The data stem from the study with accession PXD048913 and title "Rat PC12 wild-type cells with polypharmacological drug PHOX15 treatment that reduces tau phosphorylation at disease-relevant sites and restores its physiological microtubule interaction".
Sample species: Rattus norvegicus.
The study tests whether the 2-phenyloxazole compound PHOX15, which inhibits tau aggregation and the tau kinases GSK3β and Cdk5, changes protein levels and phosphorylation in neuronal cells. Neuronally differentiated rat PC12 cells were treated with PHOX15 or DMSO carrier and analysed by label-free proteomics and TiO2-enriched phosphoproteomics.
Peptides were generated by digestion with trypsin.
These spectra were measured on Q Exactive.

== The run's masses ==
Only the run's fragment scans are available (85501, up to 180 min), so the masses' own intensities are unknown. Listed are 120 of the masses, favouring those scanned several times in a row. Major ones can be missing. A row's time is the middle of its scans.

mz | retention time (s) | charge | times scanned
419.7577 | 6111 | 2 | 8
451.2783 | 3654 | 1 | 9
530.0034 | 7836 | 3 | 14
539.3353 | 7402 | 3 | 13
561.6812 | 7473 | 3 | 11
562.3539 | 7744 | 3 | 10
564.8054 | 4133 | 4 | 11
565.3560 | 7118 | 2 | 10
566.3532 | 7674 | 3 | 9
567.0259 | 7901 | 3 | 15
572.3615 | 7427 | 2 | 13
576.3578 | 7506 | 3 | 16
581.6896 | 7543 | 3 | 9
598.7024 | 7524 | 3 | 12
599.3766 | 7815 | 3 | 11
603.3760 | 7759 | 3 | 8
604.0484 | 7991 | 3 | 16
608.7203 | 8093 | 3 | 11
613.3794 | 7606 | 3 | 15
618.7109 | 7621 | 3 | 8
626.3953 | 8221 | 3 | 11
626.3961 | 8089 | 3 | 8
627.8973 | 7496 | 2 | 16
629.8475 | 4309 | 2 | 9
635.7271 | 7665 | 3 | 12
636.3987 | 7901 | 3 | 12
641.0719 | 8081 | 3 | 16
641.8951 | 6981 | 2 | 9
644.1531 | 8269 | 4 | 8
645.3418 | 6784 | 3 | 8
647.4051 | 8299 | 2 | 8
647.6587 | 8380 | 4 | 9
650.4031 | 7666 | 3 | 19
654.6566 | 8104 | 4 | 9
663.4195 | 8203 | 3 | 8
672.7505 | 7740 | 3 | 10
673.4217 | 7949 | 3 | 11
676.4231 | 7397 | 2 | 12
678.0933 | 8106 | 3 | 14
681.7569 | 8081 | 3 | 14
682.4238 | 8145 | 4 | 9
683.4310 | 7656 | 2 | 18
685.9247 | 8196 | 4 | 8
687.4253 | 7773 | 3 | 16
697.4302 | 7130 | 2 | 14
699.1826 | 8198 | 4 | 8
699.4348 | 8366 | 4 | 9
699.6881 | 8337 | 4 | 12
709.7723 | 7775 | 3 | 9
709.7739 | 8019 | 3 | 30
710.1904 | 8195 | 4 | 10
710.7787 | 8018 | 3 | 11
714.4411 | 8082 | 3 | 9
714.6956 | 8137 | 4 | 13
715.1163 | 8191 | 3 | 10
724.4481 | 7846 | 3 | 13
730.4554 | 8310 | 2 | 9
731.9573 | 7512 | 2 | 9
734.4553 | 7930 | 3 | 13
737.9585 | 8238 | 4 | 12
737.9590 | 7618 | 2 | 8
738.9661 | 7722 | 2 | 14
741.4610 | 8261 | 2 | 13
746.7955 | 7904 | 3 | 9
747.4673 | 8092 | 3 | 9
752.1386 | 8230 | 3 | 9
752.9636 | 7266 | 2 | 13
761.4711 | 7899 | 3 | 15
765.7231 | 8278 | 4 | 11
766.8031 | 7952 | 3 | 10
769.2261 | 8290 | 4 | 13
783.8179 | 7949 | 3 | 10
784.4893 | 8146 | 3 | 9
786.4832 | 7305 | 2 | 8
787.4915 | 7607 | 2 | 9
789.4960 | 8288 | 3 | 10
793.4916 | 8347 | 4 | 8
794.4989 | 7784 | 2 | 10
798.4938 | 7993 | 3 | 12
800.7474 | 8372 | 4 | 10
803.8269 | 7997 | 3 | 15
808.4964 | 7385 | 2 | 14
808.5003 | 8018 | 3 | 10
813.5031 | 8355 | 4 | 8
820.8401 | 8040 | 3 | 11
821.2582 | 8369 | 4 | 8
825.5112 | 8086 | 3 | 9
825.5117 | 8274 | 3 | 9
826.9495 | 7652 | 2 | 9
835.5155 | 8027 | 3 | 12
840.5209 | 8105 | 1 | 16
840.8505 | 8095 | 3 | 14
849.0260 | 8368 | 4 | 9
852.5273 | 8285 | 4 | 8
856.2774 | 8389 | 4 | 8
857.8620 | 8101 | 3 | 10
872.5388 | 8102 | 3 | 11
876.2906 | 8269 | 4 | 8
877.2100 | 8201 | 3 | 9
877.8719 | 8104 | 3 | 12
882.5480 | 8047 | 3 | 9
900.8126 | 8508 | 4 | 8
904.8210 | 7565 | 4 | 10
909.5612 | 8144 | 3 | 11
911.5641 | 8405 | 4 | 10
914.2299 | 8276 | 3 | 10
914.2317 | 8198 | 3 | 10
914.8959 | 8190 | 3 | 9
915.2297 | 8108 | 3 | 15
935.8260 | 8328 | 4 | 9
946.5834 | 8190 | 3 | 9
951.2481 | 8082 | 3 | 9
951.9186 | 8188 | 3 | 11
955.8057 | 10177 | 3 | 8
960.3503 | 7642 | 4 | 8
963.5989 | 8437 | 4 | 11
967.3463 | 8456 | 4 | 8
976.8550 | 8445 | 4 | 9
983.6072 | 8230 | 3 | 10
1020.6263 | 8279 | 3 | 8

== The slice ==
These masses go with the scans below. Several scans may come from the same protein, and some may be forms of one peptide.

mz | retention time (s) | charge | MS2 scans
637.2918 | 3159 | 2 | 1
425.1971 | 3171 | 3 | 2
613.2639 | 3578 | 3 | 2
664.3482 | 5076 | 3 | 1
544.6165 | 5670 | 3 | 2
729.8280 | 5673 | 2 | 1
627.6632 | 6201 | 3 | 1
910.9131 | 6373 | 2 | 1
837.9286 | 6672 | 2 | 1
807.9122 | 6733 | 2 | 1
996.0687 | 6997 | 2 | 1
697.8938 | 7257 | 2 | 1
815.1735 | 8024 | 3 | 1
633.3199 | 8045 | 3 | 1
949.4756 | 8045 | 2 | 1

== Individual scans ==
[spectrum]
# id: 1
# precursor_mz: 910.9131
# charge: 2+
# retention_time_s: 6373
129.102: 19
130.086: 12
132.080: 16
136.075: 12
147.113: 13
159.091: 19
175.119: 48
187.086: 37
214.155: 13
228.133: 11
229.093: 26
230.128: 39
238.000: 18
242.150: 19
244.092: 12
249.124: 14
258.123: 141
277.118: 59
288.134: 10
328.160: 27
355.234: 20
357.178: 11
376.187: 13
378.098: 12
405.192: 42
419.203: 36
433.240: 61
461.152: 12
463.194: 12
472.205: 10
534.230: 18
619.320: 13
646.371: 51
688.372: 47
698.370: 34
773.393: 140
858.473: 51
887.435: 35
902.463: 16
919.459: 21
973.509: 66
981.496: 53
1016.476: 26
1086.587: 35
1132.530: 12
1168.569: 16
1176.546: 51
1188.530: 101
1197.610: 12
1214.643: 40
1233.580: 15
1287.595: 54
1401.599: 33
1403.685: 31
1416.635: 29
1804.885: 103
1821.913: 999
Candidates:
- AWFEVGDENPGWSAQK, probability 99%
Source protein: General vesicular transport factor p115 (Uso1, P41542)
What each peak is: 147.11 = y1; 433.24 = y4; 619.32 = y5; 773.39 = y7; 887.44 = y8; 1016.48 = y9; 1188.53 = y11; 1287.60 = y12; 1416.64 = y13; 258.12 = b2; 405.19 = b3; 534.23 = b4; 129.10 = y1-H2O; 130.09 = y1-NH3; 230.13 = a2; 376.19 = FEV internal; 463.19 = WFE internal; 159.09 = Imm-W

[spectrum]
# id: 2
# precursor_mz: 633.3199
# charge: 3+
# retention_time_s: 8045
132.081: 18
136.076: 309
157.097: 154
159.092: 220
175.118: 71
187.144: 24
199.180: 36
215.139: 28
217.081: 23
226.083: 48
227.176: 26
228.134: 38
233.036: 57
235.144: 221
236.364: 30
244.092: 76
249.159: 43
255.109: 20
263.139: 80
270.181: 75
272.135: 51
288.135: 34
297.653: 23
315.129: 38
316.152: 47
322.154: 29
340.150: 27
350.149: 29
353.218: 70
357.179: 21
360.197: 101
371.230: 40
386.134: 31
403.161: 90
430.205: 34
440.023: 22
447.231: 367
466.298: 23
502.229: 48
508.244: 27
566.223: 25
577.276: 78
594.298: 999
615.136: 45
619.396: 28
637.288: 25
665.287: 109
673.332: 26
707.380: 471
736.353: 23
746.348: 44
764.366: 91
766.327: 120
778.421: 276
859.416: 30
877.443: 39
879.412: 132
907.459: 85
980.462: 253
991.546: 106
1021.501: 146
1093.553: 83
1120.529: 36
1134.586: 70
Candidates:
- VYWTDVLNEAIFSANR, probability 99%
Source protein: Low-density lipoprotein receptor (Ldlr, P35952)
What each peak is: 175.12 = y1; 360.20 = y3; 447.23 = y4; 594.30 = y5; 297.65 = y5(2+); 707.38 = y6; 778.42 = y7; 907.46 = y8; 1021.50 = y9; 1134.59 = y10; 263.14 = b2; 665.29 = b5; 764.37 = b6; 877.44 = b7; 1120.53 = b9; 272.14 = y2-NH3; 430.21 = y4-NH3; 577.28 = y5-NH3; 746.35 = b6-H2O; 235.14 = a2; 217.08 = TD internal; 226.08 = NE-H2O internal; 228.13 = LN internal; 244.09 = NE internal; 288.14 = WT internal; 315.13 = NEA internal; 316.15 = TDV internal; 322.15 = YW-CO internal; 350.15 = YW internal; 357.18 = LNE internal; 403.16 = WTD internal; 502.23 = WTDV internal; 566.22 = YWTD internal; 136.08 = Imm-Y; 159.09 = Imm-W

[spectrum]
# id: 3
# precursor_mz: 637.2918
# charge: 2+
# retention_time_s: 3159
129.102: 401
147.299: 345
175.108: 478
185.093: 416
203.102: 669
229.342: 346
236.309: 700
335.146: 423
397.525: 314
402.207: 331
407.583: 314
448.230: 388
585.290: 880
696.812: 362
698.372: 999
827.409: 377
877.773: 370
Candidates:
- TTEDEIHIC[Carbamidomethyl]R, probability 90%
Source protein: Low-density lipoprotein receptor (Ldlr, P35952)
What each peak is: 335.15 = y2; 448.23 = y3; 585.29 = y4; 698.37 = y5; 827.41 = y6; 203.10 = b2; 185.09 = b2-H2O; 175.11 = a2

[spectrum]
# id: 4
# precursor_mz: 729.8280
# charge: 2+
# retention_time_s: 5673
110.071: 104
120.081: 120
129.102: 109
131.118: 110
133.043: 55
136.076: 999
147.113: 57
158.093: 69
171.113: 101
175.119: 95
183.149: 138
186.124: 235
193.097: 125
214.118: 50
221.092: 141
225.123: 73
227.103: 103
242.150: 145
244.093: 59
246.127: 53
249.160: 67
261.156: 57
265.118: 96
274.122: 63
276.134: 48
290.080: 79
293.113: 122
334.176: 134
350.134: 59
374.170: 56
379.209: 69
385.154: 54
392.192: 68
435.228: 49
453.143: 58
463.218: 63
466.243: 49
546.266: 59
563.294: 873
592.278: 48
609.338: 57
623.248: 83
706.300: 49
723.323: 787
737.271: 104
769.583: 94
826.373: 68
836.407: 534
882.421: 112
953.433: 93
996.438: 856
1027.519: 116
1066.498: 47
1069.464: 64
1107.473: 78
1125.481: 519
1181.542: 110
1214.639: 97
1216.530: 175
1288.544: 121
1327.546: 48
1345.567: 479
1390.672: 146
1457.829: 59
Candidates:
- IGYEC[Carbamidomethyl]LC[Carbamidomethyl]PSGFR, probability 99%
Source protein: Low-density lipoprotein receptor (Ldlr, P35952)
What each peak is: 175.12 = y1; 379.21 = y3; 466.24 = y4; 563.29 = y5; 723.32 = y6; 836.41 = y7; 996.44 = y8; 1125.48 = y9; 1288.54 = y10; 1345.57 = y11; 171.11 = b2; 334.18 = b3; 463.22 = b4; 623.25 = b5; 158.09 = y1-NH3; 546.27 = y5-NH3; 706.30 = y6-NH3; 1107.47 = y9-H2O; 1327.55 = y11-H2O; 193.10 = GY-CO internal; 221.09 = GY internal; 246.13 = C[Carbamidomethyl]L-CO internal; 265.12 = YE-CO internal; 274.12 = C[Carbamidomethyl]L internal; 290.08 = EC[Carbamidomethyl] internal; 293.11 = YE internal; 350.13 = GYE internal; 453.14 = YEC[Carbamidomethyl] internal; 120.08 = Imm-F; 133.04 = Imm-C(cam); 136.08 = Imm-Y

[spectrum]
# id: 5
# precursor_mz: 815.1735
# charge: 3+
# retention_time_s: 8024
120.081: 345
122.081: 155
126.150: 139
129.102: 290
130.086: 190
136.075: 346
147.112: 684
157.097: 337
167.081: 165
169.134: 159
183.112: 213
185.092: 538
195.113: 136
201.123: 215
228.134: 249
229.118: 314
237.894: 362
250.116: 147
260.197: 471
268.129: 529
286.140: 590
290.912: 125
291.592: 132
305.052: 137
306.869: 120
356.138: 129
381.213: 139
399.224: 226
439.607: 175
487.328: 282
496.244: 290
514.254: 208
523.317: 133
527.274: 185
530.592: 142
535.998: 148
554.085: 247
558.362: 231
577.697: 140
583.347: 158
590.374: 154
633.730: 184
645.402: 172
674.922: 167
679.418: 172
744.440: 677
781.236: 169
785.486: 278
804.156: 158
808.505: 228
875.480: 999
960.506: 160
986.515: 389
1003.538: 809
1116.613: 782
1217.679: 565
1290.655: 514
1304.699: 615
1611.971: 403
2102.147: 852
Candidates: unassigned
Some peaks fit a peptide that may have been co-isolated: IDPSTLQMWANILK, 2+, precursor 815.44. Ions: 147.11 = y1; 229.12 = b2; 260.20 = y2; 514.25 = b5; 558.36 = y5; 744.44 = y6; 875.48 = y7; 1003.54 = y8; 1217.68 = y10; 1304.70 = y11

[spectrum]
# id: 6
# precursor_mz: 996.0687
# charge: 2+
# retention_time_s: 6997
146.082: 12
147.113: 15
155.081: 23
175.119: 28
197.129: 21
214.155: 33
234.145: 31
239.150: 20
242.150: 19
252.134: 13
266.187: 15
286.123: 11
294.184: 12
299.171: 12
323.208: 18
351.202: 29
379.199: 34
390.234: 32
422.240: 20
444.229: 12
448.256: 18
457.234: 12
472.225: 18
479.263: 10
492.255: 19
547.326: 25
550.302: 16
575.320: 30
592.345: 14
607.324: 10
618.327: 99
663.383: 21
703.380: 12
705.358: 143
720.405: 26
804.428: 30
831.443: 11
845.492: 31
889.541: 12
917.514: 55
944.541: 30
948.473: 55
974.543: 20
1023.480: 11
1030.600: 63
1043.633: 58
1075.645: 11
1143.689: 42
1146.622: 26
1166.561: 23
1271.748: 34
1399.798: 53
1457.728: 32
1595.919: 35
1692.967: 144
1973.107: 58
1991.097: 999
Candidates:
- QLGPPVQQIILVSPMGVSK, probability 99%
Source protein: General vesicular transport factor p115 (Uso1, P41542)
What each peak is: 147.11 = y1; 234.15 = y2; 390.23 = y4; 618.33 = y6; 705.36 = y7; 804.43 = y8; 917.51 = y9; 1030.60 = y10; 1143.69 = y11; 1271.75 = y12; 1399.80 = y13; 1595.92 = y15; 1692.97 = y16; 242.15 = b2; 299.17 = b3; 592.35 = b6; 720.41 = b7; 379.20 = b4-NH3; 575.32 = b6-NH3; 703.38 = b7-NH3; 831.44 = b8-NH3; 214.16 = a2; 252.13 = GPP internal; 286.12 = PMG internal; 294.18 = PPV internal; 351.20 = GPPV internal; 422.24 = PPVQ internal; 472.23 = PMGVS internal; 550.30 = PPVQQ internal; 663.38 = PPVQQI internal

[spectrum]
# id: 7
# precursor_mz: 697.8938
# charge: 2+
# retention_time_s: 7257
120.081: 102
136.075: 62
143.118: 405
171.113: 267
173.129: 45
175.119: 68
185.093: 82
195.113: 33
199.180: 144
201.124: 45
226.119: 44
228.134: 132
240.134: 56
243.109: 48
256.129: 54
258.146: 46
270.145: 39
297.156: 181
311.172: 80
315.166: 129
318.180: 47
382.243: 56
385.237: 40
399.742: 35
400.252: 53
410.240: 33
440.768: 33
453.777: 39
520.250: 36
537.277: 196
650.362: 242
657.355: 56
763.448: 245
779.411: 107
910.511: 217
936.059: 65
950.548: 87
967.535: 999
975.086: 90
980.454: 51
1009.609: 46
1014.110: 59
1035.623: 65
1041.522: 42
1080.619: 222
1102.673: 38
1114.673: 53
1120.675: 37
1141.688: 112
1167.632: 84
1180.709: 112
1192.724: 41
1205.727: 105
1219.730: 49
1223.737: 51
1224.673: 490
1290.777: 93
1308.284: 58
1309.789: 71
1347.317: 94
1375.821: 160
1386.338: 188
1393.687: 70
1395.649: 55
Candidates:
- AVGSIGFLLFTNR, probability 99%
Source protein: Low-density lipoprotein receptor (Ldlr, P35952)
What each peak is: 175.12 = y1; 537.28 = y4; 650.36 = y5; 763.45 = y6; 910.51 = y7; 967.54 = y8; 1080.62 = y9; 1224.67 = y11; 171.11 = b2; 228.13 = b3; 315.17 = b4; 520.25 = y4-NH3; 297.16 = b4-H2O; 410.24 = b5-H2O; 143.12 = a2; 173.13 = SI-CO internal; 201.12 = SI internal; 240.13 = GSI-H2O internal; 258.15 = GSI internal; 318.18 = IGF internal; 120.08 = Imm-F

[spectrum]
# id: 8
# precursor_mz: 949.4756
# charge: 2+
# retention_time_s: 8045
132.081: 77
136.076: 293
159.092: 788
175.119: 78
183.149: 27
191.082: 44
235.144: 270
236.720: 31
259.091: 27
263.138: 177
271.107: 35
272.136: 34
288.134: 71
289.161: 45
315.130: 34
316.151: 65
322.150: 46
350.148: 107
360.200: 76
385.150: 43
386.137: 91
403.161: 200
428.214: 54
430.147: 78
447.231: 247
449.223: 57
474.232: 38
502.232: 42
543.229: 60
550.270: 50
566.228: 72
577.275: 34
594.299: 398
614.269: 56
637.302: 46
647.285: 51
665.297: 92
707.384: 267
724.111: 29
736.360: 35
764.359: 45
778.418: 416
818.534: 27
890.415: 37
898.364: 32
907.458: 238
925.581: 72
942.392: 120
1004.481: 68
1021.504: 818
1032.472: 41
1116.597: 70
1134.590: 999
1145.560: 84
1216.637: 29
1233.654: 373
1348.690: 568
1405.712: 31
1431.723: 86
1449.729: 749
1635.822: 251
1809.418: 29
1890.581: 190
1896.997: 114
The same neutral mass as scan 2, in a different charge state and at about the same time. Recurring here: that scan's y3, y4, y5, y6, y7, y8, y9 and y10.
Candidates:
- VYWTDVLNEAIFSANR, probability 99%
Source protein: Low-density lipoprotein receptor (Ldlr, P35952)
What each peak is: 175.12 = y1; 289.16 = y2; 360.20 = y3; 447.23 = y4; 594.30 = y5; 707.38 = y6; 778.42 = y7; 907.46 = y8; 1021.50 = y9; 1134.59 = y10; 1233.65 = y11; 1348.69 = y12; 1449.73 = y13; 1635.82 = y14; 263.14 = b2; 449.22 = b3; 550.27 = b4; 665.30 = b5; 764.36 = b6; 272.14 = y2-NH3; 577.28 = y5-NH3; 1004.48 = y9-NH3; 1116.60 = y10-H2O; 1216.64 = y11-NH3; 1431.72 = y13-H2O; 647.29 = b5-H2O; 235.14 = a2; 637.30 = a5; 288.13 = WT internal; 315.13 = NEA internal; 316.15 = TDV internal; 350.15 = YW internal; 385.15 = WTD-H2O internal; 403.16 = WTD internal; 428.21 = LNEA internal; 502.23 = WTDV internal; 566.23 = YWTD internal; 136.08 = Imm-Y; 159.09 = Imm-W

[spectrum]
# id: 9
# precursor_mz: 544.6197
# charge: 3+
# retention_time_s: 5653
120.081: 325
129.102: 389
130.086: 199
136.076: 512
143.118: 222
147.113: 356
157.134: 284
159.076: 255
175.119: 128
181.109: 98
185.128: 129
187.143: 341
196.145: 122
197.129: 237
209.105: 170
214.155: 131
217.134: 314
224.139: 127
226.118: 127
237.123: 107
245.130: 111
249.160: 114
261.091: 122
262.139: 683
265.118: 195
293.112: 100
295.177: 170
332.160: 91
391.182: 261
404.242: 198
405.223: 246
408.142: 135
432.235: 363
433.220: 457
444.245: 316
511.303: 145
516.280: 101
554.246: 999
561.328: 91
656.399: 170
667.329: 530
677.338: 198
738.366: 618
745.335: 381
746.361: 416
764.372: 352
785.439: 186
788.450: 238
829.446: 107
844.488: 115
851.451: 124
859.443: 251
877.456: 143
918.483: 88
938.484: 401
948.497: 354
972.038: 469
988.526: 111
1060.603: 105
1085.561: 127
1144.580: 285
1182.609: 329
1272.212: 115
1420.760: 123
Candidates:
- QLAHPFSLAIYEDK, probability 99%
Source protein: Low-density lipoprotein receptor (Ldlr, P35952)
What each peak is: 147.11 = y1; 262.14 = y2; 391.18 = y3; 554.25 = y4; 667.33 = y5; 738.37 = y6; 851.45 = y7; 938.48 = y8; 1085.56 = y9; 1182.61 = y10; 129.10 = y1-H2O; 130.09 = y1-NH3; 224.14 = b2-H2O; 295.18 = b3-H2O; 432.24 = b4-H2O; 433.22 = b4-NH3; 677.34 = b6-NH3; 764.37 = b7-NH3; 877.46 = b8-NH3; 948.50 = b9-NH3; 1060.60 = b10-H2O; 214.16 = a2; 157.13 = LA-CO internal; 181.11 = AH-CO internal; 185.13 = LA internal; 209.11 = AH internal; 217.13 = PF-CO internal; 245.13 = PF internal; 265.12 = YE-CO internal; 293.11 = YE internal; 332.16 = PFS internal; 408.14 = YED internal; 516.28 = PFSLA internal; 120.08 = Imm-F; 136.08 = Imm-Y

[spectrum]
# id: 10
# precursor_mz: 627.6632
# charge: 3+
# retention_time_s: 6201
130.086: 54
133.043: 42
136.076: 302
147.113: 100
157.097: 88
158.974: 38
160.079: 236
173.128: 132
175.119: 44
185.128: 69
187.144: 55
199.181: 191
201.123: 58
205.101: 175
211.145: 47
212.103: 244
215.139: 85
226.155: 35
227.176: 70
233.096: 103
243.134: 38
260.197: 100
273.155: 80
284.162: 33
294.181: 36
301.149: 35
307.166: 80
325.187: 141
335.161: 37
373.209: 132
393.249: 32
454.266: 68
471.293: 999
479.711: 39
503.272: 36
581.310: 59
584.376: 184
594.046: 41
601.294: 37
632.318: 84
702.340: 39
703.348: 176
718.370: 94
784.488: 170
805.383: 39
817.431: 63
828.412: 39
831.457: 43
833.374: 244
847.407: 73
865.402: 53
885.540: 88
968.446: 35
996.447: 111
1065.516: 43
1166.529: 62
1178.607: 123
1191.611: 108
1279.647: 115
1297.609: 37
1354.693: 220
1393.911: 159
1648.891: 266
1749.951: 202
Candidates:
- MTLDRSEYTSLIPNLK, probability 99%
Source protein: Low-density lipoprotein receptor (Ldlr, P35952)
What each peak is: 147.11 = y1; 260.20 = y2; 471.29 = y4; 584.38 = y5; 784.49 = y7; 885.54 = y8; 1648.89 = y14; 1749.95 = y15; 233.10 = b2; 996.45 = b8; 1297.61 = b11; 130.09 = y1-NH3; 454.27 = y4-NH3; 205.10 = a2; 968.45 = a8; 173.13 = SL-CO internal; 187.14 = TL-CO internal; 201.12 = SL internal; 211.15 = IP internal; 212.10 = PN internal; 215.14 = TL internal; 325.19 = IPN internal; 136.08 = Imm-Y
Likely also present: ILGSGVYSSSVLHGMVFK, 3+, precursor 627.67. Ions: 227.18 = b2; 294.18 = y2; 393.25 = y3; 581.31 = y5; 718.37 = y6; 831.46 = y7

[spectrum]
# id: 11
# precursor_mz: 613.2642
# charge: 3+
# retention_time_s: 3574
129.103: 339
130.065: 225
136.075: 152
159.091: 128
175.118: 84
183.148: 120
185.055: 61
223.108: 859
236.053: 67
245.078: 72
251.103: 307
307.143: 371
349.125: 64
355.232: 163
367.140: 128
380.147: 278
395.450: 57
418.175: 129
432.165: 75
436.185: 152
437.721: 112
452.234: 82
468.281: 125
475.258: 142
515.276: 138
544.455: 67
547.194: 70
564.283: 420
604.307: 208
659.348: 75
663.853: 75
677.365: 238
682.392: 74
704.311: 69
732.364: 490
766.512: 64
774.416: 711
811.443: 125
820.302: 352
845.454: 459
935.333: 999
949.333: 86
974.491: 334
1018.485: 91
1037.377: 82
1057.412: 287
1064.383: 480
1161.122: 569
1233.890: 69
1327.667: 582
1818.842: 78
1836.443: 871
Candidates:
- DC[Carbamidomethyl]RDWSDEPIKEC[Carbamidomethyl]K, probability 99%
Source protein: Low-density lipoprotein receptor (Ldlr, P35952)
What each peak is: 307.14 = y2; 436.19 = y3; 564.28 = y4; 677.37 = y5; 774.42 = y6; 452.23 = y7(2+); 1018.49 = y8; 432.17 = b3; 547.19 = b4; 367.14 = b5(2+); 820.30 = b6; 935.33 = b7; 1064.38 = b8; 129.10 = y1-H2O; 418.18 = y3-H2O; 659.35 = y5-H2O; 468.28 = EPIK internal; 159.09 = Imm-W

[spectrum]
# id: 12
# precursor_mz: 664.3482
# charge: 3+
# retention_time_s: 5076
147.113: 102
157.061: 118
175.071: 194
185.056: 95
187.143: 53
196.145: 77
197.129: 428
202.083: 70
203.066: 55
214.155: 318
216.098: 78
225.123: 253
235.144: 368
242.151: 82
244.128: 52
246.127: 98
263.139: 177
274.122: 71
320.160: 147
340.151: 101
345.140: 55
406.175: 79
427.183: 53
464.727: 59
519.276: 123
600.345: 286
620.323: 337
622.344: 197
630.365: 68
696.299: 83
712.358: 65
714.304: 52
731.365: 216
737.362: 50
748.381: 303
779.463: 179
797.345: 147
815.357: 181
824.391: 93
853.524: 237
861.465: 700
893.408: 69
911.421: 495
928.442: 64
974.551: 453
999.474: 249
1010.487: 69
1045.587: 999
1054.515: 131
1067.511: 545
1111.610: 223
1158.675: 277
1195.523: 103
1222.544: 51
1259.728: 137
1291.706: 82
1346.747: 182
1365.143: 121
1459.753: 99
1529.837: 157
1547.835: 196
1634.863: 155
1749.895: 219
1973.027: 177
Candidates:
- QLDSSNSTIAILQTEKDK, probability 99%
Source protein: General vesicular transport factor p115 (Uso1, P41542)
What each peak is: 147.11 = y1; 519.28 = y4; 620.32 = y5; 748.38 = y6; 861.47 = y7; 974.55 = y8; 1045.59 = y9; 1158.68 = y10; 1259.73 = y11; 630.37 = y11(2+); 1346.75 = y12; 1547.84 = y14; 1634.86 = y15; 1749.90 = y16; 242.15 = b2; 244.13 = y2-H2O; 731.37 = y6-NH3; 1529.84 = y14-H2O; 225.12 = b2-NH3; 340.15 = b3-NH3; 427.18 = b4-NH3; 714.30 = b7-H2O; 815.36 = b8-H2O; 928.44 = b9-H2O; 999.47 = b10-H2O; 214.16 = a2; 157.06 = SS-H2O internal; 175.07 = SS internal; 185.06 = DS-H2O internal; 202.08 = SN internal; 203.07 = DS internal
Likely also present: YVGVSSDSVGGFR, 2+, precursor 665.33. Ions: 263.14 = b2; 320.16 = b3; 737.36 = y7; 824.39 = y8; 911.42 = y9; 1010.49 = y10; 1067.51 = y11

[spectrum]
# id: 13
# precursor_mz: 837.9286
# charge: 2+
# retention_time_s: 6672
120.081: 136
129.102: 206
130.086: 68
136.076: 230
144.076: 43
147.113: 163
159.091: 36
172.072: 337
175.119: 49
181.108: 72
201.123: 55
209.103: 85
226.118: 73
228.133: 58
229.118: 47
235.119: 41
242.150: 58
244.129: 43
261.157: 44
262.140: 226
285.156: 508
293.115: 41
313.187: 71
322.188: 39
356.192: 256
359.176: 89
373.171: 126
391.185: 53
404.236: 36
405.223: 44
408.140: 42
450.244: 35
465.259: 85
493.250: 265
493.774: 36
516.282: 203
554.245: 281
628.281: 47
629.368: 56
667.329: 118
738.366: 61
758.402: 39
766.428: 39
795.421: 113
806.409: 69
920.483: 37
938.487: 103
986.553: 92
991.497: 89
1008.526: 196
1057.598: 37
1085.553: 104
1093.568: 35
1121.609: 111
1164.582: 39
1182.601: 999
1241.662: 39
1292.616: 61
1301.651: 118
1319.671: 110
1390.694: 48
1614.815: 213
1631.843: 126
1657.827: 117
Compared with scan 9, this peptide measures about 43.01 Da heavier. The peaks in common include scan 9's y2, y3, y4, y5, y6, y8, y9 and y10.
Candidates:
- [Carbamyl]-QLAHPFSLAIYEDK, probability 90%
Source protein: Low-density lipoprotein receptor (Ldlr, P35952)
What each peak is: 147.11 = y1; 262.14 = y2; 391.19 = y3; 554.25 = y4; 667.33 = y5; 738.37 = y6; 938.49 = y8; 1085.55 = y9; 1182.60 = y10; 1319.67 = y11; 1390.69 = y12; 172.07 = b1; 285.16 = b2; 356.19 = b3; 493.25 = b4; 1008.53 = b9; 1121.61 = b10; 129.10 = y1-H2O; 130.09 = y1-NH3; 244.13 = y2-H2O; 373.17 = y3-H2O; 1164.58 = y10-H2O; 1301.65 = y11-H2O; 991.50 = b9-NH3; 144.08 = a1; 465.26 = a4; 181.11 = AH-CO internal; 201.12 = SL internal; 209.10 = AH internal; 235.12 = HP internal; 293.12 = YE internal; 322.19 = LAH internal; 408.14 = YED internal; 516.28 = PFSLA internal; 629.37 = PFSLAI internal; 120.08 = Imm-F; 136.08 = Imm-Y

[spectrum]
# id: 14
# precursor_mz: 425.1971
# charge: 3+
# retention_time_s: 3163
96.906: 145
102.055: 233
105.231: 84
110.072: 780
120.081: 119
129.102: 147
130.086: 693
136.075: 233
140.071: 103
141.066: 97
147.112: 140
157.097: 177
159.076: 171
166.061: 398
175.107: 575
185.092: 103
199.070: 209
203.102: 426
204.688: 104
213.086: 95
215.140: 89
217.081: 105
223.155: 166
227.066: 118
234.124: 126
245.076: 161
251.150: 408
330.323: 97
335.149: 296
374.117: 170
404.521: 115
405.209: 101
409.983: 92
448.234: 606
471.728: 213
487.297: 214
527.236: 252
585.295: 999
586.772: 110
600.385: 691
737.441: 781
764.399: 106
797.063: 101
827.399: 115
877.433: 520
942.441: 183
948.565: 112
The same neutral mass as scan 3, in a different charge state and at about the same time. Recurring here: that scan's b2, y2, y3 and y4.
Candidates:
- TTEDEIHIC[Carbamidomethyl]R, probability 90%
Source protein: Low-density lipoprotein receptor (Ldlr, P35952)
What each peak is: 335.15 = y2; 448.23 = y3; 585.30 = y4; 942.44 = y7; 471.73 = y7(2+); 586.77 = y9(2+); 203.10 = b2; 405.21 = y6-H2O(2+); 527.24 = y8-H2O(2+); 185.09 = b2-H2O; 175.11 = a2; 374.12 = EDE internal; 102.06 = Imm-E; 110.07 = Imm-H

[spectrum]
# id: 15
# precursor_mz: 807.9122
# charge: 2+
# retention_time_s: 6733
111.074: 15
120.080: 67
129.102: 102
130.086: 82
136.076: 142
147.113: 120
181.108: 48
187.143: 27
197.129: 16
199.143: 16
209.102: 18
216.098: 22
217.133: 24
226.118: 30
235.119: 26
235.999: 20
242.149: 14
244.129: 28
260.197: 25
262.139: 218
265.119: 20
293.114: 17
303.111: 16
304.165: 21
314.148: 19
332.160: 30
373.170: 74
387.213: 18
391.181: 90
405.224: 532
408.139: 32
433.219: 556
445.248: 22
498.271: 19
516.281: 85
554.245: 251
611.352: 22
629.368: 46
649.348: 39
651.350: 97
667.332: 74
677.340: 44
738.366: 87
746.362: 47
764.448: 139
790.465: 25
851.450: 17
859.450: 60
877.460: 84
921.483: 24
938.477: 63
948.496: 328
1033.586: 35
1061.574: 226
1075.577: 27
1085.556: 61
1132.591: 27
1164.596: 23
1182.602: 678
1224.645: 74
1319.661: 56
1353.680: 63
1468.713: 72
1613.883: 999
Against scan 9, this peptide measures about 17.03 Da lighter. Recurring here: scan 9's y3, y4, y5, y6, y7, y8, y9 and y10.
Candidates:
- [Gln->pyro-Glu]-QLAHPFSLAIYEDK, probability 99%
Source protein: Low-density lipoprotein receptor (Ldlr, P35952)
What each peak is: 147.11 = y1; 262.14 = y2; 391.18 = y3; 554.25 = y4; 667.33 = y5; 738.37 = y6; 851.45 = y7; 938.48 = y8; 1085.56 = y9; 1182.60 = y10; 1319.66 = y11; 433.22 = b4; 677.34 = b6; 877.46 = b8; 948.50 = b9; 1061.57 = b10; 1224.65 = b11; 1353.68 = b12; 1468.71 = b13; 129.10 = y1-H2O; 130.09 = y1-NH3; 244.13 = y2-H2O; 373.17 = y3-H2O; 1164.60 = y10-H2O; 746.36 = b7-H2O; 859.45 = b8-H2O; 197.13 = a2; 405.22 = a4; 649.35 = a6; 1033.59 = a10; 181.11 = AH-CO internal; 209.10 = AH internal; 235.12 = HP internal; 265.12 = YE-CO internal; 293.11 = YE internal; 314.15 = PFS-H2O internal; 332.16 = PFS internal; 408.14 = YED internal; 516.28 = PFSLA internal; 629.37 = PFSLAI internal; 120.08 = Imm-F; 136.08 = Imm-Y

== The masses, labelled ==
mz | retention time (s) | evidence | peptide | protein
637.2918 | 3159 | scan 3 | TTEDEIHIC[Carbamidomethyl]R | Ldlr
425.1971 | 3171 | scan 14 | TTEDEIHIC[Carbamidomethyl]R | Ldlr
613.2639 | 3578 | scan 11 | DC[Carbamidomethyl]RDWSDEPIKEC[Carbamidomethyl]K | Ldlr
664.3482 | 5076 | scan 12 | QLDSSNSTIAILQTEKDK | Uso1
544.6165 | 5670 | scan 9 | QLAHPFSLAIYEDK | Ldlr
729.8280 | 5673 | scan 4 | IGYEC[Carbamidomethyl]LC[Carbamidomethyl]PSGFR | Ldlr
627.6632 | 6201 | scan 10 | MTLDRSEYTSLIPNLK | Ldlr
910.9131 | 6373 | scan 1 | AWFEVGDENPGWSAQK | Uso1
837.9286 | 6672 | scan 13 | [Carbamyl]-QLAHPFSLAIYEDK | Ldlr
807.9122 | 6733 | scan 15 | [Gln->pyro-Glu]-QLAHPFSLAIYEDK | Ldlr
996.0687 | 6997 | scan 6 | QLGPPVQQIILVSPMGVSK | Uso1
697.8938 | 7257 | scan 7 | AVGSIGFLLFTNR | Ldlr
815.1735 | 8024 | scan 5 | no label | -
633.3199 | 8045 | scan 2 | VYWTDVLNEAIFSANR | Ldlr
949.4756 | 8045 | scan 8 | VYWTDVLNEAIFSANR | Ldlr

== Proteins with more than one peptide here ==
- Scans 1, 6 and 12: 3 peptides of General vesicular transport factor p115 (Uso1, P41542). These scans cover residues 152-170, 261-276 and 877-894 of its 959 residues.
- Scans 2, 3, 4, 7, 8, 9, 10, 11, 13, 14 and 15: 7 peptides of Low-density lipoprotein receptor (Ldlr, P35952). These scans cover residues 302-315, 335-346, 395-407, 413-428, 604-633 and 850-859 of its 879 residues.